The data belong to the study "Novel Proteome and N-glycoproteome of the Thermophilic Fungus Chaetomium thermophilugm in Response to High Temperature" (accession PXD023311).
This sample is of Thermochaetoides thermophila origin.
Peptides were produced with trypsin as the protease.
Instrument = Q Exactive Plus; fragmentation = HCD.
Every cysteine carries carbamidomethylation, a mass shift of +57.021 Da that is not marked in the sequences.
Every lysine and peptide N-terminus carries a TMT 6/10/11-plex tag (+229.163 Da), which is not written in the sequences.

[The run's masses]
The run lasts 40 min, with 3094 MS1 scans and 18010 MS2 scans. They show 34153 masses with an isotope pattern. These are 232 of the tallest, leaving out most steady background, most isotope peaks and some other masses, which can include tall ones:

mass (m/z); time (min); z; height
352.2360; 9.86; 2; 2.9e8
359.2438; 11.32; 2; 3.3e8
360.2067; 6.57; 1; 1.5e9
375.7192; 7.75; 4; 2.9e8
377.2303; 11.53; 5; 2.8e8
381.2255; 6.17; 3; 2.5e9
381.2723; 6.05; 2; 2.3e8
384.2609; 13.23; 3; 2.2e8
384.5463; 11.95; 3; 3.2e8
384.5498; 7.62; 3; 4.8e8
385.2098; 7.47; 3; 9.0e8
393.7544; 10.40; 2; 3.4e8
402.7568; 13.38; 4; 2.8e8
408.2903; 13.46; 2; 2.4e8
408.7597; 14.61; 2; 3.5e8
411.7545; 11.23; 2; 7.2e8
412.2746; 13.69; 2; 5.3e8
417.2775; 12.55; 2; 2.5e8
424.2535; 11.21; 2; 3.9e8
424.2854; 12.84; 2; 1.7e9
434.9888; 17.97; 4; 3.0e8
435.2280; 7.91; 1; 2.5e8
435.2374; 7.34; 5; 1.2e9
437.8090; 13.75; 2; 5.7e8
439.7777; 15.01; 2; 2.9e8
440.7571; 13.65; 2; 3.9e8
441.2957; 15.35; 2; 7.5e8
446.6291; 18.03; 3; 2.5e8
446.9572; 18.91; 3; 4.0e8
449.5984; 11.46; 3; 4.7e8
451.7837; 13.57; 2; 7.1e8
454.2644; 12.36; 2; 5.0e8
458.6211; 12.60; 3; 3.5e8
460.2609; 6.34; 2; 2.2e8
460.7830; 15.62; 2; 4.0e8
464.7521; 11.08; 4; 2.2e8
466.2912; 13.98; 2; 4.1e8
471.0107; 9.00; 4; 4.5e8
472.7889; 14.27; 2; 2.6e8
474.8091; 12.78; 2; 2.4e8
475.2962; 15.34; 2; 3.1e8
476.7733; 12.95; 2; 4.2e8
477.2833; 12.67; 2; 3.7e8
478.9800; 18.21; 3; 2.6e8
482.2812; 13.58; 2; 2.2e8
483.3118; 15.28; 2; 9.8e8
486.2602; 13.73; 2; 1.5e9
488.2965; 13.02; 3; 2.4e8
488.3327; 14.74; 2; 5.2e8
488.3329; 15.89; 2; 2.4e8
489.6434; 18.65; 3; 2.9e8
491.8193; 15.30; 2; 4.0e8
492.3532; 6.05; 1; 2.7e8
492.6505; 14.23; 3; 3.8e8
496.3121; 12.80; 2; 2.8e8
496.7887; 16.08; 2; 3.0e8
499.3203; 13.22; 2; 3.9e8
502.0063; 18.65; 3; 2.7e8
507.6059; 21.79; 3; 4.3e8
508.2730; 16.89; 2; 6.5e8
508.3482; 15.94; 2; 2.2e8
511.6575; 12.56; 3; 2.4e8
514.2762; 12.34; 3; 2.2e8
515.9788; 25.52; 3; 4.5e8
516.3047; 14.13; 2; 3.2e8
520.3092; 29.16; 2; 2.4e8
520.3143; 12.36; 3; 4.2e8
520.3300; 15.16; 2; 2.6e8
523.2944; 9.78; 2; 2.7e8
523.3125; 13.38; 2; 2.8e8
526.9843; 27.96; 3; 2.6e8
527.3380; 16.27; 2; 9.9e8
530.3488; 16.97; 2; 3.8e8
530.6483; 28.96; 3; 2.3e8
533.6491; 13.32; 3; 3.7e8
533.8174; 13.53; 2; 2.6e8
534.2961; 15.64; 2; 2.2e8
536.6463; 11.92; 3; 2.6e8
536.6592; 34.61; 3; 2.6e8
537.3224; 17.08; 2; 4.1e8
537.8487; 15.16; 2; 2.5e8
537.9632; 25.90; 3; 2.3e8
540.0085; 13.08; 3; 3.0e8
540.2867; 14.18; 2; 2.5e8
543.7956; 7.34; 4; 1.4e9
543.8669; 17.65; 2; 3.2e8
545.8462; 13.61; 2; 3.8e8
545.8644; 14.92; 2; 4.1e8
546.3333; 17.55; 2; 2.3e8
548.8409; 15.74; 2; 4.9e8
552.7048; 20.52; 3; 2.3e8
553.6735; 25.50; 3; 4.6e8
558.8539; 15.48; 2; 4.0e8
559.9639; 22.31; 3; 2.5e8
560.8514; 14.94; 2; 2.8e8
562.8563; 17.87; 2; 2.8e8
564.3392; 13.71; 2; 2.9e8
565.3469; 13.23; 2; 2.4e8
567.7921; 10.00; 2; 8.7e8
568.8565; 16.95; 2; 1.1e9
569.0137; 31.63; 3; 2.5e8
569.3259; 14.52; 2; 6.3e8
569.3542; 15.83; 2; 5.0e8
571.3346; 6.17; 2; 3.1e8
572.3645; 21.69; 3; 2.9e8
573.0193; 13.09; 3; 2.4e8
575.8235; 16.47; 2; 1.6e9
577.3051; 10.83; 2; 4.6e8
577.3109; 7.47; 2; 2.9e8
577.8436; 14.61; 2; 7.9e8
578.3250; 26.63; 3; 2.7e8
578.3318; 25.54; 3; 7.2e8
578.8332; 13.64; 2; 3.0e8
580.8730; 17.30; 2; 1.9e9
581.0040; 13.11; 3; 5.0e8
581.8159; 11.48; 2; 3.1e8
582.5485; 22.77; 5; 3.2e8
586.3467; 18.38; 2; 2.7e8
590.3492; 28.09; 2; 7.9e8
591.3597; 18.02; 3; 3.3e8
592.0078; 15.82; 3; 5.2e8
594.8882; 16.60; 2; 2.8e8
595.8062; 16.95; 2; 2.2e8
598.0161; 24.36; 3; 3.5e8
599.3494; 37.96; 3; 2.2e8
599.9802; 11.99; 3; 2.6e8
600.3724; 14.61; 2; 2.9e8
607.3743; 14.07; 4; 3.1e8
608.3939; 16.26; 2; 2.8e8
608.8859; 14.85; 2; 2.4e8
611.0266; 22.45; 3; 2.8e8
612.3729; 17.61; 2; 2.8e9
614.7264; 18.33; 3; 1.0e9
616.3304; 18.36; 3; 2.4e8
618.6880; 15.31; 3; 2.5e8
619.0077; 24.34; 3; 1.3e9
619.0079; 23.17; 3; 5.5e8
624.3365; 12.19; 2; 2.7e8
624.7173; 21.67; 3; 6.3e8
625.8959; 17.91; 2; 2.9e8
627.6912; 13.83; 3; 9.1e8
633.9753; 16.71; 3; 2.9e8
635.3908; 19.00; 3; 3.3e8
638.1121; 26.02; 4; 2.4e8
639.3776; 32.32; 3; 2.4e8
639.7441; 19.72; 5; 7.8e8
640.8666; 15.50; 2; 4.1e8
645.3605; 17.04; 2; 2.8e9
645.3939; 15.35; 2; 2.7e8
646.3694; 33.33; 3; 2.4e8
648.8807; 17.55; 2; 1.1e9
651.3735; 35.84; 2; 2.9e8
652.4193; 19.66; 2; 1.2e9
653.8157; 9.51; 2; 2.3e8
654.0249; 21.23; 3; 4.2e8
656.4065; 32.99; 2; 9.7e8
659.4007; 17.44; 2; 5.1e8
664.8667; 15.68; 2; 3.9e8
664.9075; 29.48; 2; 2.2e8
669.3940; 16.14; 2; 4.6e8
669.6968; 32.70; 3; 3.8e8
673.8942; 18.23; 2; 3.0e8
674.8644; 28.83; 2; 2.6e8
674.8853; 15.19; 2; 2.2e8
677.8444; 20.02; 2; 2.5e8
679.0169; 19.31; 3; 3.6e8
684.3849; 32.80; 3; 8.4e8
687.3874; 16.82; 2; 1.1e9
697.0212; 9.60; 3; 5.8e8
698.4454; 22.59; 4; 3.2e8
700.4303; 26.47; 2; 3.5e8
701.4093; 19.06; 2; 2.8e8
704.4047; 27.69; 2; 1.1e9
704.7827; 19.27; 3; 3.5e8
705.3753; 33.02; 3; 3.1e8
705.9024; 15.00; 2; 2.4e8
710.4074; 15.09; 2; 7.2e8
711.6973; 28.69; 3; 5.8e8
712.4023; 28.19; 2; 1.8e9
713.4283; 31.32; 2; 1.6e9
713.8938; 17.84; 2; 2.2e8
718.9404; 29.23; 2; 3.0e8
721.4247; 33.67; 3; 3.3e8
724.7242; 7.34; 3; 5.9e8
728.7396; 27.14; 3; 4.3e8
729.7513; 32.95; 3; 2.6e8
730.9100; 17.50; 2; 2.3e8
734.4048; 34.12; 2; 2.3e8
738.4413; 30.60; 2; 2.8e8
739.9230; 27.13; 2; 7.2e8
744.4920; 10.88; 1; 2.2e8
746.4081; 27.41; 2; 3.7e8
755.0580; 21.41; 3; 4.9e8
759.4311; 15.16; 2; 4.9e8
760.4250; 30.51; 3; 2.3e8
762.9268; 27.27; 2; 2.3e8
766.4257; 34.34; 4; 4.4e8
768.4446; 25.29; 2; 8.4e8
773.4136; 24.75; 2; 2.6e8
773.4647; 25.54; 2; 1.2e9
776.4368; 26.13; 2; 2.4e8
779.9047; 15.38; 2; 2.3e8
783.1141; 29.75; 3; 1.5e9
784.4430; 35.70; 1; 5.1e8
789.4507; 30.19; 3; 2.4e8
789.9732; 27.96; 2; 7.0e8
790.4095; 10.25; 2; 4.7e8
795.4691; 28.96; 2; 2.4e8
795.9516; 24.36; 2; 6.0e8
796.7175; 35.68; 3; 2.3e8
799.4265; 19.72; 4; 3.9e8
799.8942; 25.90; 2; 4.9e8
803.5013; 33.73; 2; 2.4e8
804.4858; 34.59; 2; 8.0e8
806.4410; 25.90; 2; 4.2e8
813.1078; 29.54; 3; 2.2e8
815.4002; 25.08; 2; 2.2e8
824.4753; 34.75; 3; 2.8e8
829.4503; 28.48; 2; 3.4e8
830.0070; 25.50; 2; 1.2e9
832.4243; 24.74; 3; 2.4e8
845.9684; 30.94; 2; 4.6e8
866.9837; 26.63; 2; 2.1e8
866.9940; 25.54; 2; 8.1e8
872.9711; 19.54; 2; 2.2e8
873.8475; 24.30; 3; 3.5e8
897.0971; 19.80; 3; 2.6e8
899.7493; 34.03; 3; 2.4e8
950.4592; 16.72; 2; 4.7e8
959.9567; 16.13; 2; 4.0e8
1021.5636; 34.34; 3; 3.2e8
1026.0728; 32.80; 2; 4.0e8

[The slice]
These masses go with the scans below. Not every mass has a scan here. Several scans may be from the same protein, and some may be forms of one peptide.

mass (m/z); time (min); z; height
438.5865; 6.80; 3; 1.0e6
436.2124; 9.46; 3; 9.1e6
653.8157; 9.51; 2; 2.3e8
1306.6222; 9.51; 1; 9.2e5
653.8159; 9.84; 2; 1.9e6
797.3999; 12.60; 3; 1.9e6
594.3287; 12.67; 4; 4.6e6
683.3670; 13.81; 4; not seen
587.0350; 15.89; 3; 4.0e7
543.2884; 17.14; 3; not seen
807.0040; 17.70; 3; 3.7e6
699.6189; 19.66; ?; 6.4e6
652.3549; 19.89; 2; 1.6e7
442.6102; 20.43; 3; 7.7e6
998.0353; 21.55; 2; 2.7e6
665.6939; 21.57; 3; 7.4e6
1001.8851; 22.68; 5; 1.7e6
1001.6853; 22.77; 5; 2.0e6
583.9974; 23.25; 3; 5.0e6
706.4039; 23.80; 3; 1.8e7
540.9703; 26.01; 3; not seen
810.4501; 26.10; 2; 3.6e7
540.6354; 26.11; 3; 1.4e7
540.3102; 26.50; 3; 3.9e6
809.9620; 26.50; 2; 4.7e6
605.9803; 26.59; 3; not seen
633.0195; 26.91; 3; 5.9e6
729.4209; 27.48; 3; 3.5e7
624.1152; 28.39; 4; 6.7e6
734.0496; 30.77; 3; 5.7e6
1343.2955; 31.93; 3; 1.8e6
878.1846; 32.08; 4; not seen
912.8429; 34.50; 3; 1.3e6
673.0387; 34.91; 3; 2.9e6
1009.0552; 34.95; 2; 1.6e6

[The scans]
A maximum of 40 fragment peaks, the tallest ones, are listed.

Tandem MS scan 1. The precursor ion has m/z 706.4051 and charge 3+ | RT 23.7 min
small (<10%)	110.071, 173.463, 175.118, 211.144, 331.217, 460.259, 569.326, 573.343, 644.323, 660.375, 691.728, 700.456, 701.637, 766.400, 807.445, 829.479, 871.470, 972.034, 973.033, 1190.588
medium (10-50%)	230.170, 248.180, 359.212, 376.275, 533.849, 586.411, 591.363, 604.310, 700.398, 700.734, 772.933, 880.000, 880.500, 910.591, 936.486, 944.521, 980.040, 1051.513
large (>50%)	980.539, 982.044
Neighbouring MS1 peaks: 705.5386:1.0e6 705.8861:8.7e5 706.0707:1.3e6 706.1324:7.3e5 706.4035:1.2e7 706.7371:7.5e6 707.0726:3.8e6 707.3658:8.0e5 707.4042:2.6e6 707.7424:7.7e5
Matched peaks: 376.275 y1 +K; 586.411 y3 +PL; 700.456 y4 +N; 910.591 y6 +PL; 533.849 y7++ +R; 591.363 y8++ +D; 772.933 y11++ +SFE; 829.479 y12++ +I; 880.000 y13++ +T; 359.212 b1 +E; 460.259 b2 +T; 573.343 b3 +I; 660.375 b4 +S; 807.445 b5 +F; 936.486 b6 +E; 1051.513 b7 +D; 604.310 b8++ +R; 766.400 b11++ +PLN; 871.470 b13++ +PL; 1190.588 b8-NH3; 644.323 b9-NH3++; 331.217 a1; 700.398 precursor-H2O+++; 700.734 precursor-NH3+++; 211.144 internal-PL; 230.170 whole tag; 880.500 y13++ 13C
Ranked matches:
* ETISFEDRPLNPLK (99%)
Protein: PhoD-like phosphatase metallophosphatase domain-containing protein (CTHT_0061160, G0SF85, Chaetomium thermophilum)

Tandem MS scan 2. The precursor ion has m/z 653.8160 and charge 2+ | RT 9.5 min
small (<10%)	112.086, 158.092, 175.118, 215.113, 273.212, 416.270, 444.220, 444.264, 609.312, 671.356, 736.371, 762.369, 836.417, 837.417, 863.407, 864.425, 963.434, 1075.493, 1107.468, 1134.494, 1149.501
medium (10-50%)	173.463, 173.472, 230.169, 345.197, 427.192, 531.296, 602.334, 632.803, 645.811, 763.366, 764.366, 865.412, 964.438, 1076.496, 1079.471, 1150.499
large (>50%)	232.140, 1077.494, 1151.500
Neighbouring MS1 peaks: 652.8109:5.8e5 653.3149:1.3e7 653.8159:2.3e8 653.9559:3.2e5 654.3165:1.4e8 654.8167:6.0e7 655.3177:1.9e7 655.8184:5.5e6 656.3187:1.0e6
Matched peaks: 175.118 y1 +R; 232.140 y2 +G; 444.220 y4 +PD; 345.197 b1 +D; 444.264 b2 +V; 531.296 b3 +S; 602.334 b4 +A; 762.369 b5 +C; 863.407 b6 +T; 1075.493 b8 +PD; 158.092 y1-NH3; 215.113 y2-NH3; 427.192 y4-NH3; 416.270 a2; 112.086 immonium R-NH3; 230.169 whole tag
Ranked matches:
* DVSACTPDGR (99%)
Protein: Peroxidase (CTHT_0054130, G0SBM7, Chaetomium thermophilum)

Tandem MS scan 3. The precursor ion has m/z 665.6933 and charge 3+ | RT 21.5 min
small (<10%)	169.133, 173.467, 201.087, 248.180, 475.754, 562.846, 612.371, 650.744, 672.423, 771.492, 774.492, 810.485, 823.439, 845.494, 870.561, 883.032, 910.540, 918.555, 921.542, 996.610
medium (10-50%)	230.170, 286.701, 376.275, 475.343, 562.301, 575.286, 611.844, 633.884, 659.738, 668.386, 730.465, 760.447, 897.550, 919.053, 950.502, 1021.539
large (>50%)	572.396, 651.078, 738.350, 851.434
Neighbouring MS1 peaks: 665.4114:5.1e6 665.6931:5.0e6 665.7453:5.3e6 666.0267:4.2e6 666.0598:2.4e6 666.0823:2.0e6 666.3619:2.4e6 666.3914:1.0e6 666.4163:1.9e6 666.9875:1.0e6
Matched peaks: 376.275 y1 +K; 475.343 y2 +V; 572.396 y3 +P; 286.701 y3++; 730.465 y5 +GT; 845.494 y6 +D; 575.286 b3 +TDE; 738.350 b4 +Y; 851.434 b5 +L; 950.502 b6 +V; 1021.539 b7 +A; 823.439 a5; 201.087 internal-AE; 230.170 whole tag
Ranked matches:
* TDEYLVAEDGTPVK (99%)
Protein: Diphosphomevalonate decarboxylase (CTHT_0020910, G0S3G3, Chaetomium thermophilum)

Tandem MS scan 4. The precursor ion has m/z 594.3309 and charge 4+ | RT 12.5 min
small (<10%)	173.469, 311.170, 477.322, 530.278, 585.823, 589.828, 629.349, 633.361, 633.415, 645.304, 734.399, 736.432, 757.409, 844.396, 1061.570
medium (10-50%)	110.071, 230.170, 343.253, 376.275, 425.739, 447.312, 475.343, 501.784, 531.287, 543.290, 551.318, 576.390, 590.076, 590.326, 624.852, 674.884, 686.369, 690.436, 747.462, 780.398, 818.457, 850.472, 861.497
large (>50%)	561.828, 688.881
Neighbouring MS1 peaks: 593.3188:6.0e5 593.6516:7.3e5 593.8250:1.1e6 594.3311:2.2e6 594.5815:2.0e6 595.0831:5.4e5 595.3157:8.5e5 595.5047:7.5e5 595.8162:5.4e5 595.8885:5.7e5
Matched peaks: 376.275 y1 +K; 475.343 y2 +V; 576.390 y3 +T; 633.415 y4 +G; 690.436 y5 +G; 747.462 y6 +G; 861.497 y7 +N; 530.278 b3 +NAD; 645.304 b4 +D; 501.784 b5++ +K; 551.318 b6++ +V; 624.852 b7++ +F; 688.881 b8++ +Q; 757.409 b9++ +H; 543.290 b10+++ +N; 589.828 precursor-H2O++++; 590.076 precursor-NH3++++; 110.071 immonium H; 230.170 whole tag; 590.326 precursor-NH3++++ 13C
Ranked matches:
* NADDKVFQHNGGGTVK (99%)
Protein: Pectate lyase (CTHT_0049540, G0SBA7, Chaetomium thermophilum)

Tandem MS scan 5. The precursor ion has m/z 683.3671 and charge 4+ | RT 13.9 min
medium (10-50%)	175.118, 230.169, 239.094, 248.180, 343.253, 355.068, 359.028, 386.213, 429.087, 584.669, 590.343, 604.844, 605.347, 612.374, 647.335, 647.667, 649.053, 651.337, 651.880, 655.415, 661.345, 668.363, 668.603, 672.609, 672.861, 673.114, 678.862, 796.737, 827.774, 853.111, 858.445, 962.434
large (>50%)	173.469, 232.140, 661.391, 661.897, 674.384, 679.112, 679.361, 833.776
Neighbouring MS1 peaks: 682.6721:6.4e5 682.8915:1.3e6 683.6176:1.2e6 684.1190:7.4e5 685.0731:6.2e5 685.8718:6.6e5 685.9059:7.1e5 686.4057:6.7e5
Matched peaks: 175.118 y1 +R; 232.140 y2 +G; 962.434 y9; 796.737 y19+++; 343.253 b1 +I; 590.343 b11+++; 833.776 b18+++; 678.862 precursor-H2O++++; 679.112 precursor-NH3++++; 230.169 whole tag; 679.361 precursor-NH3++++ 13C
Ranked matches:
* IPFRPGRQDKDVSACTPDGR (40%)
Protein: Peroxidase (CTHT_0054130, G0SBM7, Chaetomium thermophilum), if the peptide is right

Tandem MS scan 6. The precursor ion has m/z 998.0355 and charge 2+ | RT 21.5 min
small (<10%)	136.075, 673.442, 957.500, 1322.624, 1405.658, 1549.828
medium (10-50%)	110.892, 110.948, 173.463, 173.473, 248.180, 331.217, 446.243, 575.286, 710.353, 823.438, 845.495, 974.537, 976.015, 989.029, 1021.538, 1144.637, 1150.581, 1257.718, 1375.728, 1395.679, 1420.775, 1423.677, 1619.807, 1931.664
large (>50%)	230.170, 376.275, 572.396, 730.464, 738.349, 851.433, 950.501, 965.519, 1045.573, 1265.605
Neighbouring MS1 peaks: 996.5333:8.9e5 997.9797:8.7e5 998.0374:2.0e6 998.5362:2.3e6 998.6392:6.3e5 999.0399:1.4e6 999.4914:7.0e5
Same neutral mass as scan 3, in a different charge state and at about the same time. The peaks in common include scan 3's b4, b5, b6, b7, y1, y3, y5 and y6.
Matched peaks: 376.275 y1 +K; 572.396 y3 +PV; 673.442 y4 +T; 730.464 y5 +G; 845.495 y6 +D; 974.537 y7 +E; 1045.573 y8 +A; 1144.637 y9 +V; 1257.718 y10 +L; 1420.775 y11 +Y; 1549.828 y12 +E; 331.217 b1 +T; 446.243 b2 +D; 575.286 b3 +E; 738.349 b4 +Y; 851.433 b5 +L; 950.501 b6 +V; 1021.538 b7 +A; 1150.581 b8 +E; 1265.605 b9 +D; 1322.624 b10 +G; 1423.677 b11 +T; 1619.807 b13 +PV; 957.500 y7-NH3; 1405.658 b11-H2O; 710.353 a4; 823.438 a5; 1395.679 a11; 989.029 precursor-H2O++; 136.075 immonium Y; 230.170 whole tag
Ranked matches:
* TDEYLVAEDGTPVK (99%)
Protein: Diphosphomevalonate decarboxylase (CTHT_0020910, G0S3G3, Chaetomium thermophilum)

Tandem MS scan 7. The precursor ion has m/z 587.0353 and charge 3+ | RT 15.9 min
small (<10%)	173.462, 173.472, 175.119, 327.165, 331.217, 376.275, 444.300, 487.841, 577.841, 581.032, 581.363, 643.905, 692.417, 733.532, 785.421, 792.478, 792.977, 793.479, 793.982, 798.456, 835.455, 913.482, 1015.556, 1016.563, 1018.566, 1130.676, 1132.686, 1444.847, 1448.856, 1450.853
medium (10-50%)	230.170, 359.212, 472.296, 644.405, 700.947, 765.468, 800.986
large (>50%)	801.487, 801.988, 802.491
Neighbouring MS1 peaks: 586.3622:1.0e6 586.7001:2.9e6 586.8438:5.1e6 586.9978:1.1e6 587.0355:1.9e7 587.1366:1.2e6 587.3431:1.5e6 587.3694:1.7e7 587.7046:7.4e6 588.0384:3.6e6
Matched peaks: 376.275 y1 +K; 733.532 y2 +K; 487.841 y4++ +QI; 644.405 y7++ +PSE; 700.947 y8++ +L; 359.212 b1 +E; 472.296 b2 +L; 785.421 b5 +PSE; 913.482 b6 +Q; 692.417 b8++ +IK; 331.217 a1; 444.300 a2; 581.032 precursor-H2O+++; 581.363 precursor-NH3+++; 230.170 whole tag
Ranked matches:
* ELPSEQIKK (99%)
Protein: Eukaryotic translation initiation factor 3 subunit J (HCR1, G0S3T4, Chaetomium thermophilum)

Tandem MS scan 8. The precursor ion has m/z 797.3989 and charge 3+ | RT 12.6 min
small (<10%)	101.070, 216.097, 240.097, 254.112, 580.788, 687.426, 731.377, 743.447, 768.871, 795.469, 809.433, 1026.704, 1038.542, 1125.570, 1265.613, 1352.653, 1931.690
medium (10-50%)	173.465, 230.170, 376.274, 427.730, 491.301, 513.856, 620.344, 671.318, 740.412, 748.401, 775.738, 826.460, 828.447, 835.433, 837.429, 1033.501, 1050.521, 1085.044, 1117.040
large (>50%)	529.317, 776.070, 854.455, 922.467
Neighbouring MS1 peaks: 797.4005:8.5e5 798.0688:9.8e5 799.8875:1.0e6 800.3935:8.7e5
Matched peaks: 376.274 y1 +K; 491.301 y2 +D; 620.344 y3 +E; 748.401 y4 +Q; 835.433 y5 +S; 922.467 y6 +S; 1050.521 y7 +Q; 1265.613 y9 +SQ; 1352.653 y10 +S; 768.871 y12++ +PS; 529.317 b3 +ALD; 740.412 b5 +PN; 854.455 b6 +N; 1038.542 b8 +PS; 1125.570 b9 +S; 731.377 y4-NH3; 1033.501 y7-NH3; 580.788 y8-H2O++; 837.429 b6-NH3; 826.460 a6; 216.097 internal-SQ; 101.070 immonium Q; 230.170 whole tag
Ranked matches:
* ALDPNNPSSSQQSSQEDK (99%)
Protein: Uncharacterized protein (CTHT_0060140, G0SEY5, Chaetomium thermophilum)

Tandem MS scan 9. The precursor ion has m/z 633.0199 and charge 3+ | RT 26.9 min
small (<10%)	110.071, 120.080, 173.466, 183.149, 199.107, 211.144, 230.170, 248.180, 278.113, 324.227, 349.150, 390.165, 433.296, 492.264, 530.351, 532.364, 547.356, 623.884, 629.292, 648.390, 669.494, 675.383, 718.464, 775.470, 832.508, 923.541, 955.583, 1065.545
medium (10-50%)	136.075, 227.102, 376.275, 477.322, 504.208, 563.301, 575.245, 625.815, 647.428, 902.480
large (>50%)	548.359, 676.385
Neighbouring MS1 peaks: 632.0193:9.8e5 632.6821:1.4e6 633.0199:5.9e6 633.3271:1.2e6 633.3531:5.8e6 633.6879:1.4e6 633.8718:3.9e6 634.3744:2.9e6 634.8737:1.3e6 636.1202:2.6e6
Matched peaks: 376.275 y1 +K; 477.322 y2 +T; 548.359 y3 +A; 647.428 y4 +V; 718.464 y5 +A; 832.508 y6 +N; 492.264 b2 +DF; 563.301 b3 +A; 676.385 b4 +I; 902.480 b6 +PE; 1065.545 b7 +Y; 530.351 y3-H2O; 648.390 a4; 183.149 internal-IP-CO; 199.107 internal-PE-CO; 211.144 internal-IP; 227.102 internal-PE; 278.113 internal-YN; 349.150 internal-YNA; 390.165 internal-PEY; 504.208 internal-PEYN; 575.245 internal-PEYNA; 120.080 immonium F; 136.075 immonium Y; 230.170 whole tag
Ranked matches:
* DFAIPEYNAVATK (99%)
Protein: Cell division control protein 73 C-terminal domain-containing protein (CTHT_0033180, G0S5J5, Chaetomium thermophilum)

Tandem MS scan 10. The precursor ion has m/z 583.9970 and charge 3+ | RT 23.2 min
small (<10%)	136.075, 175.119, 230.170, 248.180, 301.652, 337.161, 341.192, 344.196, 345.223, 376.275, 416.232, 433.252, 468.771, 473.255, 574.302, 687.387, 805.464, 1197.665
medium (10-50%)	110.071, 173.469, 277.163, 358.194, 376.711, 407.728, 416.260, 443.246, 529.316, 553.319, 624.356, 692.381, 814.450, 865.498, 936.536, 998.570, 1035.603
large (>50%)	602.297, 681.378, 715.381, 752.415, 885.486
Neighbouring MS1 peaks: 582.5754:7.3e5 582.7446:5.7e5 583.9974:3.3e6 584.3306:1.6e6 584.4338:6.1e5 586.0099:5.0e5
Matched peaks: 175.119 y1 +R; 345.223 y3 +LG; 416.260 y4 +A; 553.319 y5 +H; 277.163 y5++; 624.356 y6 +A; 681.378 y7 +G; 341.192 y7++; 752.415 y8 +A; 376.711 y8++; 865.498 y9 +L; 433.252 y9++; 936.536 y10 +A; 468.771 y10++; 1035.603 y11 +V; 473.255 b2 +DQ; 602.297 b3 +E; 715.381 b4 +I; 814.450 b5 +V; 885.486 b6 +A; 998.570 b7 +L; 1197.665 b10 +AGA; 574.302 a3; 687.387 a4; 337.161 internal-AGAH; 110.071 immonium H; 230.170 whole tag
Ranked matches:
* DQEIVALAGAHALGR (99%)
Protein: Peroxidase (CTHT_0054130, G0SBM7, Chaetomium thermophilum)

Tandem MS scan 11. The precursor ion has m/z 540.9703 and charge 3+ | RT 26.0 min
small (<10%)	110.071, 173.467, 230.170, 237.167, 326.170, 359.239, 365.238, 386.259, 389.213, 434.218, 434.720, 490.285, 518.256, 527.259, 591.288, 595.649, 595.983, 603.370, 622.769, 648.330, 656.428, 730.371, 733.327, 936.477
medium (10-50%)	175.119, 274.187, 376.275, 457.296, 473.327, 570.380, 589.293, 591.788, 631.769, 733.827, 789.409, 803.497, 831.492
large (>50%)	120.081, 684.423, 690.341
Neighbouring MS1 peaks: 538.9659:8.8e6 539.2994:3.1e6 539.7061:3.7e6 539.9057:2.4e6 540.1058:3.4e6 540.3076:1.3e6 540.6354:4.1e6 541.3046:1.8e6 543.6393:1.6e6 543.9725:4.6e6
Matched peaks: 175.119 y1 +R; 274.187 y2 +V; 389.213 y3 +D; 518.256 y4 +E; 589.293 y5 +A; 690.341 y6 +T; 789.409 y7 +V; 936.477 y8 +F; 386.259 b2 +GV; 457.296 b3 +A; 570.380 b4 +I; 684.423 b5 +N; 831.492 b6 +F; 656.428 a5; 803.497 a6; 120.081 immonium F; 230.170 whole tag
Ranked matches:
* GVAINFVTAEDVR picked at isotope +1 (99%)
Protein: ATP-dependent RNA helicase eIF4A (CTHT_0067210, G0SGQ7, Chaetomium thermophilum)

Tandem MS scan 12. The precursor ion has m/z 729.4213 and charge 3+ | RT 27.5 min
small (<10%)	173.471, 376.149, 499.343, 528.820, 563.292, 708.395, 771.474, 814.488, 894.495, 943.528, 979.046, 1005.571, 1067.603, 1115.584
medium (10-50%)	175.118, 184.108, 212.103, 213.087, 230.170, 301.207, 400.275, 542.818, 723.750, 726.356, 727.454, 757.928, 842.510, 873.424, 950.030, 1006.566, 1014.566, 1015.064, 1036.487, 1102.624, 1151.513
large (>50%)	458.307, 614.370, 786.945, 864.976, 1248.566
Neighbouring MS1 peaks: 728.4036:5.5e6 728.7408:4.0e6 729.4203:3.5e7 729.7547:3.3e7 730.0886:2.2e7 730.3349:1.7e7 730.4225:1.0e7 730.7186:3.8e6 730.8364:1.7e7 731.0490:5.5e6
Matched peaks: 175.118 y1 +R; 458.307 y4 +LGL; 771.474 y7 +VVD; 842.510 y8 +A; 1005.571 y9 +Y; 1102.624 y10 +P; 786.945 y14++; 943.528 y17++ +VVD; 301.207 b1 +A; 400.275 b2 +V; 499.343 b3 +V; 614.370 b4 +D; 727.454 b5 +L; 814.488 b6 +S; 542.818 b8++ +NR; 708.395 b11++ +PYA; 757.928 b12++ +V; 864.976 b14++ +VD; 950.030 b16++ +LG; 1006.566 b17++ +L; 1067.603 b8-NH3; 723.750 precursor-NH3+++; 230.170 whole tag
Ranked matches:
* AVVDLSNRPYAVVDLGLR (99%)
Protein: Imidazoleglycerol-phosphate dehydratase (CTHT_0066510, G0SGJ1, Chaetomium thermophilum)

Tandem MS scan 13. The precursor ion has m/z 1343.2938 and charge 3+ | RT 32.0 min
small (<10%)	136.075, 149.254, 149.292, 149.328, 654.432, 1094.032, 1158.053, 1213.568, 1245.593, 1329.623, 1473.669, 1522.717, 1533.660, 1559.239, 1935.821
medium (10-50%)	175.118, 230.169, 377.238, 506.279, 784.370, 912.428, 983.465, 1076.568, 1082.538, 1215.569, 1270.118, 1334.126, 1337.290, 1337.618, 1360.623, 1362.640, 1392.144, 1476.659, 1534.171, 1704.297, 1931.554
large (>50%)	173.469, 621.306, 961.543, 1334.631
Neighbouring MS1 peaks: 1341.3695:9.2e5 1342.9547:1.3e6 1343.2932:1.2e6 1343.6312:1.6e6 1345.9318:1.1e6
Matched peaks: 175.118 y1 +R; 654.432 y6; 961.543 y9 +GSY; 1076.568 y10 +D; 1334.126 y23++; 1522.717 y26++ +VYN[+0.9840]; 377.238 b1 +F; 506.279 b2 +E; 621.306 b3 +D; 784.370 b4 +Y; 912.428 b5 +Q; 983.465 b6 +A; 1082.538 b7 +V; 1245.593 b8 +Y; 1360.623 b9 +N[+0.9840]; 1158.053 b17++; 1215.569 b18++ +D; 1533.660 b23++; 1337.290 precursor-NH3+++; 136.075 immonium Y; 230.169 whole tag; 1334.631 y23++ 13C; 1337.618 precursor-NH3+++ 13C; 1534.171 b23++ 13C
Ranked matches:
* FEDYQAVYN[+0.9840]EIANRLEEDENYDDGSYGPVLLR picked at isotope +1 (90%)
Protein: Peroxidase (CTHT_0054130, G0SBM7, Chaetomium thermophilum)

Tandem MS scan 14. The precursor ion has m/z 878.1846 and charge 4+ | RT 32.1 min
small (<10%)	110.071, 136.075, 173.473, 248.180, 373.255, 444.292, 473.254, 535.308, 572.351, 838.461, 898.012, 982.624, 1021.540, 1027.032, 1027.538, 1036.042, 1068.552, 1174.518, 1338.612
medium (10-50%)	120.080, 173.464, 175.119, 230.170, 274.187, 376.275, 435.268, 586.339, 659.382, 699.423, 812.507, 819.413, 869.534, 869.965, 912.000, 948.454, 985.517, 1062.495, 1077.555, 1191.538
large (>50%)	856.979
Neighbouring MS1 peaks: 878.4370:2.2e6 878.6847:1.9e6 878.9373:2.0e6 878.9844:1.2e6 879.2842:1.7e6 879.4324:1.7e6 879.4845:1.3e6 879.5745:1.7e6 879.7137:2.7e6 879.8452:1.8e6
Matched peaks: 175.119 y1 +R; 274.187 y2 +V; 373.255 y3 +V; 444.292 y4 +A; 572.351 y5 +Q; 659.382 y6 +S; 819.413 y7 +C; 948.454 y8 +E; 1062.495 y9 +N; 1191.538 y10 +E; 1338.612 y11 +F; 473.254 b2 +QD; 586.339 b3 +I; 699.423 b4 +L; 812.507 b5 +L; 869.534 b6 +G; 838.461 b14++; 912.000 b15++ +F; 985.517 b16++ +M[+15.9949]; 1036.042 b17++ +T; 1174.518 y10-NH3; 1027.032 b17-H2O++; 1077.555 b18-H2O++; 110.071 immonium H; 120.080 immonium F; 230.170 whole tag; 1027.538 b17-H2O++ 13C
Ranked matches:
* QDILLGLAATTHPDFM[+15.9949]TTFENECSQAVVR (99%)
Protein: DJ-1/PfpI domain-containing protein (CTHT_0033250, G0S5K2, Chaetomium thermophilum)

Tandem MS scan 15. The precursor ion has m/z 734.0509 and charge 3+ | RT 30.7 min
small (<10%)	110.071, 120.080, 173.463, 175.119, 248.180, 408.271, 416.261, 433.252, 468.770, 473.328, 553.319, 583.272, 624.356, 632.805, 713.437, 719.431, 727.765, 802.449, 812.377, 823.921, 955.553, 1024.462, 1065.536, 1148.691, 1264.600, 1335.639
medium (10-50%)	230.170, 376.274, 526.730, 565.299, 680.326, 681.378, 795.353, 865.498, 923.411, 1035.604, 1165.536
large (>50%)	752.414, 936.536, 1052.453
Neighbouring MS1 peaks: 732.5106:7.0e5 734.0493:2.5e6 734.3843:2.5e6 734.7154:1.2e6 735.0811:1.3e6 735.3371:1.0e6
Relative to scan 10, the neutral mass is about 450.16 Da heavier. The peaks in common include scan 10's y6, y7, y8, y9, y9++, y10, y10++ and y11. Shifted by that mass: that scan's b2 to 923.411 (b6 here), b3 to 1052.453 (b7 here), b4 to 1165.536 (b8 here), b5 to 1264.600 (b9 here), b6 to 1335.639 (b10 here).
Matched peaks: 175.119 y1 +R; 416.261 y4 +ALG; 553.319 y5 +H; 624.356 y6 +A; 681.378 y7 +G; 752.414 y8 +A; 865.498 y9 +L; 433.252 y9++; 936.536 y10 +A; 468.770 y10++; 1035.604 y11 +V; 1148.691 y12 +I; 565.299 b3 +MGF; 680.326 b4 +N[+0.9840]; 795.353 b5 +D; 923.411 b6 +Q; 1052.453 b7 +E; 1165.536 b8 +I; 1264.600 b9 +V; 1335.639 b10 +A; 1024.462 a7; 110.071 immonium H; 120.080 immonium F; 230.170 whole tag
Ranked matches:
* MGFN[+0.9840]DQEIVALAGAHALGR (99%)
Protein: Peroxidase (CTHT_0054130, G0SBM7, Chaetomium thermophilum)

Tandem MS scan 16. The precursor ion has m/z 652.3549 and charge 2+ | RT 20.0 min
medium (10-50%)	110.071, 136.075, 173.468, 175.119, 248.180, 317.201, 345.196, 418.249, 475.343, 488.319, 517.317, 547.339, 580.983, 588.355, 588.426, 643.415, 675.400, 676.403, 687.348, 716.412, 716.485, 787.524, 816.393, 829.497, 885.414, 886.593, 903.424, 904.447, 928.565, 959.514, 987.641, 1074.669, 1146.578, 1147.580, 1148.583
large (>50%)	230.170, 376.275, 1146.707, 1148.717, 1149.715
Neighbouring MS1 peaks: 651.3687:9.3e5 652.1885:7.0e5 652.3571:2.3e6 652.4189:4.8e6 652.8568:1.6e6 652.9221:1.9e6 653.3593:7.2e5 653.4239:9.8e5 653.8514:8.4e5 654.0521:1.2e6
Matched peaks: 175.119 y1 +R; 488.319 y4 +SIL; 959.514 y9; 345.196 b1 +D; 687.348 b5; 816.393 b6 +E; 903.424 b7 +S; 885.414 b7-H2O; 317.201 a1; 230.170 whole tag
Ranked matches:
* DAEAAESILR (99%)
Protein: DNA replication licensing factor MCM3 (CTHT_0034110, G0S643, Chaetomium thermophilum)
Likely co-fragmented peptide: STVAQLVK/2 at m/z 652.42, with 376.275 y1; 418.249 b2; 475.343 y2; 517.317 b3; 588.355 b4; 588.426 y3; 716.412 b5; 716.485 y4; 787.524 y5; 829.497 b6; 886.593 y6; 928.565 b7; 987.641 y7

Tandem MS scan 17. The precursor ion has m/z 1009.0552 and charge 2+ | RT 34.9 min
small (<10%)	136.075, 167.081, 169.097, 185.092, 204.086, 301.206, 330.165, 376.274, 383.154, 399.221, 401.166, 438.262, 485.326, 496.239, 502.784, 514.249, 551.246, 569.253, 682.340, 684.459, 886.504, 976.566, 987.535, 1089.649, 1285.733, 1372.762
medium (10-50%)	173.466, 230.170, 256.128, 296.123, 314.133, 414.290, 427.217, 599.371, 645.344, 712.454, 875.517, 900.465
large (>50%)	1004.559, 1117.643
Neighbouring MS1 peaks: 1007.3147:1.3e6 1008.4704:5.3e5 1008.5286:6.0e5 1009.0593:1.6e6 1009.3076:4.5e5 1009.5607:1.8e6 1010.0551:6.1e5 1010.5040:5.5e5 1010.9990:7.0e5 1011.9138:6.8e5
Matched peaks: 645.344 y6; 900.465 y9 +PAS; 301.206 b1 +A; 414.290 b2 +I; 485.326 b3 +A; 599.371 b4 +N; 712.454 b5 +L; 875.517 b6 +Y; 1004.559 b7 +E; 1117.643 b8 +L; 1285.733 b10 +PA; 1372.762 b11 +S; 987.535 b7-NH3; 684.459 a5; 976.566 a7; 1089.649 a8; 167.081 internal-SP-H2O; 169.097 internal-PA; 185.092 internal-SP; 256.128 internal-PAS; 296.123 internal-PSE-H2O; 314.133 internal-PSE; 330.165 internal-SEL; 401.166 internal-SPSE; 427.217 internal-PSEL; 514.249 internal-PSELS; 569.253 internal-PASPSE; 136.075 immonium Y; 230.170 whole tag
Ranked matches:
* AIANLYELPASPSELSL (99%)
Protein: Diphosphomevalonate decarboxylase (CTHT_0020910, G0S3G3, Chaetomium thermophilum)

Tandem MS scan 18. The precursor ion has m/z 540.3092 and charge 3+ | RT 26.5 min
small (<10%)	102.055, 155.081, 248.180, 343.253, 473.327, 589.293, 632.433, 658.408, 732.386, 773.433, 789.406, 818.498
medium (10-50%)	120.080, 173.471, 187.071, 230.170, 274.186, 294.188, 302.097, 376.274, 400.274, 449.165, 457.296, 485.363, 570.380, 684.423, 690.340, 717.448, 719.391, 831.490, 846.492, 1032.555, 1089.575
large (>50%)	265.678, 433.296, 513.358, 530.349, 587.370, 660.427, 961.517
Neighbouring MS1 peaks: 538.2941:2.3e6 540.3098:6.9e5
Matched peaks: 376.274 y1 +K; 433.296 y2 +G; 530.349 y3 +P; 265.678 y3++; 587.370 y4 +G; 294.188 y4++; 658.408 y5 +A; 773.433 y6 +D; 343.253 b1 +I; 400.274 b2 +G; 513.358 b3 +I; 660.427 b4 +F; 717.448 b5 +G; 846.492 b6 +E; 961.517 b7 +D; 1032.555 b8 +A; 1089.575 b9 +G; 485.363 a3; 632.433 a4; 818.498 a6; 155.081 internal-GP; 187.071 internal-GE; 302.097 internal-GED; 449.165 internal-FGED; 102.055 immonium E; 120.080 immonium F; 230.170 whole tag
Ranked matches:
* IGIFGEDAGPGK (99%)
Protein: beta-glucosidase (CTHT_0010430, G0S0L4, Chaetomium thermophilum)

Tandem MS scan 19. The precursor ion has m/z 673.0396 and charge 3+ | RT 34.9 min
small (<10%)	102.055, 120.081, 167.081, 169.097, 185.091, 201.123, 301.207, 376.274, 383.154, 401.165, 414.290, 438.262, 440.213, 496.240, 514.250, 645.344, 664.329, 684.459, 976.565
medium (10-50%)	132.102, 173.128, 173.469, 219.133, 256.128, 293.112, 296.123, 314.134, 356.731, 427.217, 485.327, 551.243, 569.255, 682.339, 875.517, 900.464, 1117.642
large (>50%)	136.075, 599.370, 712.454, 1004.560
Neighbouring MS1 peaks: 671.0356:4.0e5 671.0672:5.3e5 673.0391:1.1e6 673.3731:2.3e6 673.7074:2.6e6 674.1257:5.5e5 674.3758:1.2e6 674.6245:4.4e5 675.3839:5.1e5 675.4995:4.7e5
The same neutral mass as scan 17, in a different charge state and at about the same time. Shared peaks include scan 17's b3, b4, b5, b6, b7, b8, y6 and y9.
Matched peaks: 132.102 y1 +L; 219.133 y2 +S; 645.344 y6; 900.464 y9 +PAS; 301.207 b1 +A; 414.290 b2 +I; 485.327 b3 +A; 599.370 b4 +N; 712.454 b5 +L; 875.517 b6 +Y; 1004.560 b7 +E; 1117.642 b8 +L; 201.123 y2-H2O; 684.459 a5; 976.565 a7; 167.081 internal-SP-H2O; 169.097 internal-PA; 185.091 internal-SP; 256.128 internal-PAS; 293.112 internal-YE; 296.123 internal-PSE-H2O; 314.134 internal-PSE; 401.165 internal-SPSE; 427.217 internal-PSEL; 440.213 internal-PASPS; 514.250 internal-PSELS; 569.255 internal-PASPSE; 102.055 immonium E; 136.075 immonium Y
Ranked matches:
* AIANLYELPASPSELSL (99%)
Protein: Diphosphomevalonate decarboxylase (CTHT_0020910, G0S3G3, Chaetomium thermophilum)

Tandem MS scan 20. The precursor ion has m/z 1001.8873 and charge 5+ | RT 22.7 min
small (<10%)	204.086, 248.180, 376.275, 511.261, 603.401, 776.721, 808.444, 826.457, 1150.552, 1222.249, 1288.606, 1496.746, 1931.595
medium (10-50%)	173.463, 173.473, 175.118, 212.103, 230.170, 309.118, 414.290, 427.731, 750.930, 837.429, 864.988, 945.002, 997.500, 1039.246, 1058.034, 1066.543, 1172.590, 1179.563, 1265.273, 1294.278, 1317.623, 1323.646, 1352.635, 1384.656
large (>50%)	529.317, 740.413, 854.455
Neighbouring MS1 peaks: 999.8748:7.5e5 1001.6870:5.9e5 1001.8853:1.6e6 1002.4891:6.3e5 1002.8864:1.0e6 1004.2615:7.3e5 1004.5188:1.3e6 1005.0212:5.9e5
Matched peaks: 175.118 y1 +R; 750.930 y11++; 808.444 y12++ +D; 864.988 y13++ +I; 945.002 y14++ +C; 1066.543 y16++ +QD; 1172.590 y18++ +PD; 997.500 y21+++ +KCE; 1150.552 y25+++; 1179.563 y26+++ +S; 1222.249 y27+++ +Q; 414.290 b2 +AL; 529.317 b3 +D; 740.413 b5 +PN; 854.455 b6 +N; 1058.034 y16-NH3++; 837.429 b6-NH3; 1323.646 b11-NH3; 826.457 a6; 212.103 internal-PN; 230.170 whole tag
Ranked matches:
* ALDPNNPSSSQQSSQEDKCEPDQDCIDAIKENEAVIER picked at isotope +1 (85%)
Protein: Uncharacterized protein (CTHT_0060140, G0SEY5, Chaetomium thermophilum)

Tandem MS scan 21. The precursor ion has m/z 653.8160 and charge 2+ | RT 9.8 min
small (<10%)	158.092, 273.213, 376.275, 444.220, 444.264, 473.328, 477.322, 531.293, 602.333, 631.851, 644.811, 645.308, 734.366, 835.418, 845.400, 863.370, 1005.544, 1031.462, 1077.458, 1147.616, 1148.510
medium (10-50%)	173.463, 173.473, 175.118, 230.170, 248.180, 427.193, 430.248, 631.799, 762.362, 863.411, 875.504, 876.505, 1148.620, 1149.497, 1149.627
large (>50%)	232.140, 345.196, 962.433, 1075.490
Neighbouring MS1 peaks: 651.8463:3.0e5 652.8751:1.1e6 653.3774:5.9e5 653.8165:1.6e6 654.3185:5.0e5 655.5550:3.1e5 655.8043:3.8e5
The same precursor as scan 2 and at about the same time. Shared peaks include scan 2's b3, b4, b5, b6, b8, y1, y2 and y4.
Matched peaks: 175.118 y1 +R; 232.140 y2 +G; 444.220 y4 +PD; 863.370 y8; 962.433 y9 +V; 345.196 b1 +D; 444.264 b2 +V; 531.293 b3 +S; 602.333 b4 +A; 762.362 b5 +C; 863.411 b6 +T; 1075.490 b8 +PD; 158.092 y1-NH3; 427.193 y4-NH3; 845.400 b6-H2O; 734.366 a5; 835.418 a6; 644.811 precursor-H2O++; 230.170 whole tag; 645.308 precursor-H2O++ 13C
Ranked matches:
* DVSACTPDGR (99%)
Protein: Peroxidase (CTHT_0054130, G0SBM7, Chaetomium thermophilum)

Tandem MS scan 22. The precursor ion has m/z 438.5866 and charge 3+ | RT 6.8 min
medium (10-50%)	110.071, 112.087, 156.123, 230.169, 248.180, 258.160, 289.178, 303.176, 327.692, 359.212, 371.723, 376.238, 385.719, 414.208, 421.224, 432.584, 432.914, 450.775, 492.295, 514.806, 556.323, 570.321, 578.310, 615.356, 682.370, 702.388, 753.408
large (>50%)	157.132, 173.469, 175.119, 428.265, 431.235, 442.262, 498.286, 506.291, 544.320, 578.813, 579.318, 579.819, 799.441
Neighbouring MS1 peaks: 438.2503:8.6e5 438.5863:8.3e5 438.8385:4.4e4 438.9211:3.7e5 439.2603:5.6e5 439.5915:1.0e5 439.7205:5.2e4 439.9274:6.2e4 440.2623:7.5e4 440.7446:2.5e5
Matched peaks: 175.119 y1 +R; 303.176 y2 +Q; 431.235 y3 +Q; 544.320 y4 +I; 615.356 y5 +A; 702.388 y6 +S; 799.441 y7 +P; 359.212 b1 +E; 258.160 b2++ +R; 385.719 b5++ +PSA; 442.262 b6++ +I; 506.291 b7++ +Q; 570.321 b8++ +Q; 414.208 y3-NH3; 498.286 b2-NH3; 682.370 b4-NH3; 753.408 b5-NH3; 432.584 precursor-H2O+++; 432.914 precursor-NH3+++; 112.087 immonium R-NH3; 230.169 whole tag
Ranked matches:
* ERPSAIQQR (99%)
Protein: ATP-dependent RNA helicase eIF4A (CTHT_0067210, G0SGQ7, Chaetomium thermophilum)

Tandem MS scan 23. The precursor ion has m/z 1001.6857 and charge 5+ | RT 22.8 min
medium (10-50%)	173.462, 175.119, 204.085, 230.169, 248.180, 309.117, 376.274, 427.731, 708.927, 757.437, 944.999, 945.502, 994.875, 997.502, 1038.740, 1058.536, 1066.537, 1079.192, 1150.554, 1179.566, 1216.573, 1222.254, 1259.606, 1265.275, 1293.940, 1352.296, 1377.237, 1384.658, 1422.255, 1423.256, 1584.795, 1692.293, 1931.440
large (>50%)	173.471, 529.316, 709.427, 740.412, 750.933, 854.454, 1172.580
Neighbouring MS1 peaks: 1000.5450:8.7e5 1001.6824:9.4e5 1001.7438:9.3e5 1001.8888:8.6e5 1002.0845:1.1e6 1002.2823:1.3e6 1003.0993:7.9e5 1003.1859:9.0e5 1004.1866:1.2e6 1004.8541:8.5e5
Against scan 8, this peptide measures about 2614.22 Da heavier. Shared peaks include scan 8's b3, b5 and b6.
Matched peaks: 175.119 y1 +R; 750.933 y11++; 944.999 y14++ +CID; 1066.537 y16++ +QD; 1172.580 y18++ +PD; 997.502 y21+++ +KCE; 1150.554 y25+++; 1179.566 y26+++ +S; 1222.254 y27+++ +Q; 1293.940 y29+++ +SQ; 529.316 b3 +ALD; 740.412 b5 +PN; 854.454 b6 +N; 230.169 whole tag; 945.502 y14++ 13C
Ranked matches:
* ALDPNNPSSSQQSSQEDKCEPDQDCIDAIKENEAVIER (90%)
Protein: Uncharacterized protein (CTHT_0060140, G0SEY5, Chaetomium thermophilum)

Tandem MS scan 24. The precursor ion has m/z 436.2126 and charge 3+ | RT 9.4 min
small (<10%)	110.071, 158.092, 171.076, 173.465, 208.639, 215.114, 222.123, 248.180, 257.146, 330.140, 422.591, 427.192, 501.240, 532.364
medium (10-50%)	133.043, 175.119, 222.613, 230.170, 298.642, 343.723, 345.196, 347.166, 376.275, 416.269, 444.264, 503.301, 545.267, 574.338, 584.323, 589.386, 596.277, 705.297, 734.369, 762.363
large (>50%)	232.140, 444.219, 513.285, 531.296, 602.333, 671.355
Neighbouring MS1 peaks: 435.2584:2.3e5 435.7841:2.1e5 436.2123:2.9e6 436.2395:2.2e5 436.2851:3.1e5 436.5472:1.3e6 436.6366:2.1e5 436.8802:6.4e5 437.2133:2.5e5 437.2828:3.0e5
The same neutral mass as scan 2, at another charge and at about the same time. The peaks in common include scan 2's b1, b2, b3, b4, b5, y1, y2 and y4.
Matched peaks: 175.119 y1 +R; 232.140 y2 +G; 347.166 y3 +D; 444.219 y4 +P; 222.613 y4++; 545.267 y5 +T; 705.297 y6 +C; 345.196 b1 +D; 444.264 b2 +V; 531.296 b3 +S; 602.333 b4 +A; 762.363 b5 +C; 158.092 y1-NH3; 215.114 y2-NH3; 330.140 y3-NH3; 427.192 y4-NH3; 513.285 b3-H2O; 584.323 b4-H2O; 416.269 a2; 503.301 a3; 574.338 a4; 734.369 a5; 133.043 immonium C(cam); 230.170 whole tag
Ranked matches:
* DVSACTPDGR (99%)
Protein: Peroxidase (CTHT_0054130, G0SBM7, Chaetomium thermophilum)

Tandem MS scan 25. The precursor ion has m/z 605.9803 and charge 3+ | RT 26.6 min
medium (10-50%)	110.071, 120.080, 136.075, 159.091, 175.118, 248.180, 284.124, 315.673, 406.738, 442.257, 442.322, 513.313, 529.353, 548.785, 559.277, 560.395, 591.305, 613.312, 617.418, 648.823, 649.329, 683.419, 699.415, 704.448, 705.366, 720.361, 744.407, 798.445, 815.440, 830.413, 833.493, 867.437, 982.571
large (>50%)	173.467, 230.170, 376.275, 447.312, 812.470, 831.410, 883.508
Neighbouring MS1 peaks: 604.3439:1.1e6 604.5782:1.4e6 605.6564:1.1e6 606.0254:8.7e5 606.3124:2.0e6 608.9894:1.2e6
Matched peaks: 175.118 y1 +R; 649.329 y5; 720.361 y6 +A; 867.437 y7 +F; 315.673 b3++ +ERD; 548.785 b7++; 648.823 b9++ +AE; 705.366 b10++ +I; 613.312 b3-NH3; 831.410 b5-NH3; 120.080 immonium F; 230.170 whole tag
Ranked matches:
* ERDFATFAEITMR (99%)
Protein: Diphosphomevalonate decarboxylase (CTHT_0020910, G0S3G3, Chaetomium thermophilum)
Likely co-fragmented peptide: VISPADAVESGLAK/3 at m/z 605.69, with 376.275 y1; 442.322 b2; 447.312 y2; 529.353 b3; 560.395 y3; 617.418 y4; 704.448 y5; 812.470 b6; 833.493 y6; 883.508 b7; 982.571 b8

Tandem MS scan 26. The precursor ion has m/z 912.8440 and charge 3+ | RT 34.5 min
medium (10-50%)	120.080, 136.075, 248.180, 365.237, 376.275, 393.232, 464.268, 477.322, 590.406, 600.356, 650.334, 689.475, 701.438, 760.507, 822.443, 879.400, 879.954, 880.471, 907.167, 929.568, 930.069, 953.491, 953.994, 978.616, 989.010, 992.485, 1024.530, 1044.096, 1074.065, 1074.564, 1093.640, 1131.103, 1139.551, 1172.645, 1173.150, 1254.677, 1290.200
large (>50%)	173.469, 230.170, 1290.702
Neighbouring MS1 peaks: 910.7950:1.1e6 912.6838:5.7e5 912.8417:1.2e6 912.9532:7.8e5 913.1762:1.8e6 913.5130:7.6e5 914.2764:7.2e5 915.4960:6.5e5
Matched peaks: 376.275 y1 +K; 477.322 y2 +T; 590.406 y3 +I; 689.475 y4 +V; 760.507 y5 +A; 978.616 y7 +FA; 1093.640 y8 +D; 929.568 y12++; 1044.096 y14++ +ND; 1172.645 y17++ +AAD; 393.232 b1 +Y; 464.268 b2 +A; 650.334 b4 +AD; 879.400 b6 +ND; 992.485 b7 +L; 1139.551 b8 +F; 822.443 b10++ +FK; 879.954 b11++ +D; 953.491 b12++ +F; 989.010 b13++ +A; 1024.530 b14++ +A; 1074.065 b15++ +V; 365.237 a1; 907.167 precursor-NH3+++; 120.080 immonium F; 136.075 immonium Y; 230.170 whole tag; 930.069 y12++ 13C; 953.994 b12++ 13C; 1074.564 b15++ 13C; 1173.150 y17++ 13C
Ranked matches:
* YAADNDLFFKDFAAVITK (99%)
Protein: Peroxidase (CTHT_0054130, G0SBM7, Chaetomium thermophilum)

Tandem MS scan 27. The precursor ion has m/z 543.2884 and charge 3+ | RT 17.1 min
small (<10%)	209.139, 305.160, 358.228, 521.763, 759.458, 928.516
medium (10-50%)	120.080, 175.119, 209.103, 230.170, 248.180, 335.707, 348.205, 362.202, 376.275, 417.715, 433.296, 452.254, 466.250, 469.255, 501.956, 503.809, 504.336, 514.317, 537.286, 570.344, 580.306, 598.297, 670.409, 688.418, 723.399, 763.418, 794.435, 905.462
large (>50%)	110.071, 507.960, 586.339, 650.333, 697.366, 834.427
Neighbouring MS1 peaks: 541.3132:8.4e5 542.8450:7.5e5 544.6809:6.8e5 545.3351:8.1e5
Matched peaks: 175.119 y1 +R; 469.255 y3 +FF; 598.297 y4 +E; 697.366 y5 +V; 834.427 y6 +H; 417.715 y6++; 905.462 y7 +A; 521.763 y8++ +H; 358.228 b1 +Q; 586.339 b3 +LD; 723.399 b4 +H; 362.202 b4++; 794.435 b5 +A; 466.250 b6++ +H; 580.306 b8++ +VE; 305.160 y2-NH3; 537.286 precursor-H2O+++; 209.103 internal-HA; 110.071 immonium H; 120.080 immonium F; 230.170 whole tag
Ranked matches:
* QLDHAHVEFFR (99%)
Protein: Phospho-2-dehydro-3-deoxyheptonate aldolase (CTHT_0058840, G0SCY7, Chaetomium thermophilum)

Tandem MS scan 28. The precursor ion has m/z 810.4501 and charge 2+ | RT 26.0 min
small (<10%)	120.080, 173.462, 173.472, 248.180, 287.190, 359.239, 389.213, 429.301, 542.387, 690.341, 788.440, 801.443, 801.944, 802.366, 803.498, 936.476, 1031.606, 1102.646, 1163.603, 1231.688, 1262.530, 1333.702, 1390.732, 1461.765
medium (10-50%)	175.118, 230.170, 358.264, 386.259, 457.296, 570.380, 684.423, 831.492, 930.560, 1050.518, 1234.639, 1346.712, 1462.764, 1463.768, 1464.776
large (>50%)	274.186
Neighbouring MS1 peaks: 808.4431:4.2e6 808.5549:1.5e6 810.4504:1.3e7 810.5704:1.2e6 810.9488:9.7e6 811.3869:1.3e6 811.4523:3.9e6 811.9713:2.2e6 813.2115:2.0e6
Matched peaks: 175.118 y1 +R; 274.186 y2 +V; 389.213 y3 +D; 690.341 y6 +TAE; 936.476 y8 +FV; 1050.518 y9 +N; 1163.603 y10 +I; 1234.639 y11 +A; 1333.702 y12 +V; 287.190 b1 +G; 386.259 b2 +V; 457.296 b3 +A; 570.380 b4 +I; 684.423 b5 +N; 831.492 b6 +F; 930.560 b7 +V; 1031.606 b8 +T; 1102.646 b9 +A; 1231.688 b10 +E; 1346.712 b11 +D; 358.264 a2; 429.301 a3; 542.387 a4; 803.498 a6; 801.443 precursor-H2O++; 801.944 precursor-NH3++; 120.080 immonium F; 230.170 whole tag
Ranked matches:
* GVAINFVTAEDVR (99%)
Protein: ATP-dependent RNA helicase eIF4A (CTHT_0067210, G0SGQ7, Chaetomium thermophilum)

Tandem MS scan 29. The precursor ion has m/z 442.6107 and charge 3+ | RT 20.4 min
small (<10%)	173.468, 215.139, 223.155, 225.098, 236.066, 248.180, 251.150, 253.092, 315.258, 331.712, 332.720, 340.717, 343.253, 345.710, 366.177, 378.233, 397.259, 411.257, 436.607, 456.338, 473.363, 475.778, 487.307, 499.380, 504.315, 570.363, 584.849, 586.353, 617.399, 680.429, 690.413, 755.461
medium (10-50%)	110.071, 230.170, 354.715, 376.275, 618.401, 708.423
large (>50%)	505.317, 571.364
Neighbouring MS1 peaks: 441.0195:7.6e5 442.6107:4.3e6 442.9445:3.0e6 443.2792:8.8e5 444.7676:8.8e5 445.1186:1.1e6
Matched peaks: 376.275 y1 +K; 505.317 y2 +E; 618.401 y3 +L; 755.461 y4 +H; 378.233 y4++; 343.253 b1 +L; 456.338 b2 +L; 571.364 b3 +D; 708.423 b4 +H; 354.715 b4++; 411.257 b5++ +L; 475.778 b6++ +E; 487.307 y2-H2O; 690.413 b4-H2O; 345.710 b4-H2O++; 315.258 a1; 680.429 a4; 436.607 precursor-H2O+++; 223.155 internal-HL-CO; 225.098 internal-DH-CO; 251.150 internal-HL; 253.092 internal-DH; 366.177 internal-LDH; 110.071 immonium H; 230.170 whole tag
Ranked matches:
* LLDHLEK (99%)
Protein: ATP-dependent rRNA helicase rrp3-like protein (CTHT_0035960, G0S731, Chaetomium thermophilum)

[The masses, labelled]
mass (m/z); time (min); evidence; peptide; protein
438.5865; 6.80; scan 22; ERPSAIQQR; ATP-dependent RNA helicase eIF4A (G0SGQ7)
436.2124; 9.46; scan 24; DVSACTPDGR; Peroxidase (G0SBM7)
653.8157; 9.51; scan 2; DVSACTPDGR; Peroxidase (G0SBM7)
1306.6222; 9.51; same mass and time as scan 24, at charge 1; DVSACTPDGR; Peroxidase (G0SBM7)
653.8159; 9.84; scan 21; DVSACTPDGR; Peroxidase (G0SBM7)
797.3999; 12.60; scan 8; ALDPNNPSSSQQSSQEDK; Uncharacterized protein (G0SEY5)
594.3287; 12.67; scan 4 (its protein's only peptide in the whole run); NADDKVFQHNGGGTVK; Pectate lyase (G0SBA7) (rests on one peptide)
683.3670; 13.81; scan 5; IPFRPGRQDKDVSACTPDGR (only a guess); Peroxidase (G0SBM7), if the peptide is right
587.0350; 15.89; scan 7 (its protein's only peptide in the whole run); ELPSEQIKK; HCR1 (rests on one peptide)
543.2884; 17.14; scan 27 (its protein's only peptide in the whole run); QLDHAHVEFFR; Phospho-2-dehydro-3-deoxyheptonate aldolase (G0SCY7) (rests on one peptide)
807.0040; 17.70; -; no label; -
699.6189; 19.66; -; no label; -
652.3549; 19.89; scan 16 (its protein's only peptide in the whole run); DAEAAESILR; DNA replication licensing factor MCM3 (G0S643) (rests on one peptide)
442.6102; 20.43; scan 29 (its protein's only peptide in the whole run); LLDHLEK; ATP-dependent rRNA helicase rrp3-like protein (G0S731) (rests on one peptide)
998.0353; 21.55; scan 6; TDEYLVAEDGTPVK; Diphosphomevalonate decarboxylase (G0S3G3)
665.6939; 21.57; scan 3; TDEYLVAEDGTPVK; Diphosphomevalonate decarboxylase (G0S3G3)
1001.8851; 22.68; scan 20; ALDPNNPSSSQQSSQEDKCEPDQDCIDAIKENEAVIER picked at isotope +1; Uncharacterized protein (G0SEY5)
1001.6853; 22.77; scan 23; ALDPNNPSSSQQSSQEDKCEPDQDCIDAIKENEAVIER; Uncharacterized protein (G0SEY5)
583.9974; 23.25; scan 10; DQEIVALAGAHALGR; Peroxidase (G0SBM7)
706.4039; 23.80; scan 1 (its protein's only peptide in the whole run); ETISFEDRPLNPLK; PhoD-like phosphatase metallophosphatase domain-containing protein (G0SF85) (rests on one peptide)
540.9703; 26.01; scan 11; GVAINFVTAEDVR picked at isotope +1; ATP-dependent RNA helicase eIF4A (G0SGQ7)
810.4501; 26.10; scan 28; GVAINFVTAEDVR; ATP-dependent RNA helicase eIF4A (G0SGQ7)
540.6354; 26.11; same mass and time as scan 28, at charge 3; GVAINFVTAEDVR; ATP-dependent RNA helicase eIF4A (G0SGQ7)
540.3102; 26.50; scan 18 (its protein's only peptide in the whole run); IGIFGEDAGPGK; beta-glucosidase (G0S0L4) (rests on one peptide)
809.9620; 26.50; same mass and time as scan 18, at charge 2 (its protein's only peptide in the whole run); IGIFGEDAGPGK; beta-glucosidase (G0S0L4) (rests on one peptide)
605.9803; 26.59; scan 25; ERDFATFAEITMR; Diphosphomevalonate decarboxylase (G0S3G3)
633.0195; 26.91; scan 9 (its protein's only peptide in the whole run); DFAIPEYNAVATK; Cell division control protein 73 C-terminal domain-containing protein (G0S5J5) (rests on one peptide)
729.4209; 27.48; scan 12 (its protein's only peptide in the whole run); AVVDLSNRPYAVVDLGLR; Imidazoleglycerol-phosphate dehydratase (G0SGJ1) (rests on one peptide)
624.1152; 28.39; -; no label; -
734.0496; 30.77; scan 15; MGFN[+0.9840]DQEIVALAGAHALGR; Peroxidase (G0SBM7)
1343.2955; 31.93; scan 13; FEDYQAVYN[+0.9840]EIANRLEEDENYDDGSYGPVLLR picked at isotope +1; Peroxidase (G0SBM7)
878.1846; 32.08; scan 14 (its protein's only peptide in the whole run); QDILLGLAATTHPDFM[+15.9949]TTFENECSQAVVR; DJ-1/PfpI domain-containing protein (G0S5K2) (rests on one peptide)
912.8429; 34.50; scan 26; YAADNDLFFKDFAAVITK; Peroxidase (G0SBM7)
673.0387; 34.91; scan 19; AIANLYELPASPSELSL; Diphosphomevalonate decarboxylase (G0S3G3)
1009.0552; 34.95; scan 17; AIANLYELPASPSELSL; Diphosphomevalonate decarboxylase (G0S3G3)

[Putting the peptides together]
- Scans 2, 10, 13, 15, 21, 24 and 26: 5 peptides of Peroxidase (CTHT_0054130, G0SBM7, Chaetomium thermophilum). These scans cover residues 81-112, 198-207, 225-243 and 316-333 of its 355 residues. Scan 5 may belong here too.
- Scans 3, 6, 17, 19 and 25: 3 peptides of Diphosphomevalonate decarboxylase (CTHT_0020910, G0S3G3, Chaetomium thermophilum). These scans cover residues 135-151, 247-259 and 380-393 of its 394 residues.
- Scans 8, 20 and 23: 2 peptides of Uncharacterized protein (CTHT_0060140, G0SEY5, Chaetomium thermophilum). These scans cover residues 56-93 of its 235 residues.
- Scans 11, 22 and 28: 2 peptides of ATP-dependent RNA helicase eIF4A (CTHT_0067210, G0SGQ7, Chaetomium thermophilum). These scans cover residues 45-53 and 361-373 of its 397 residues.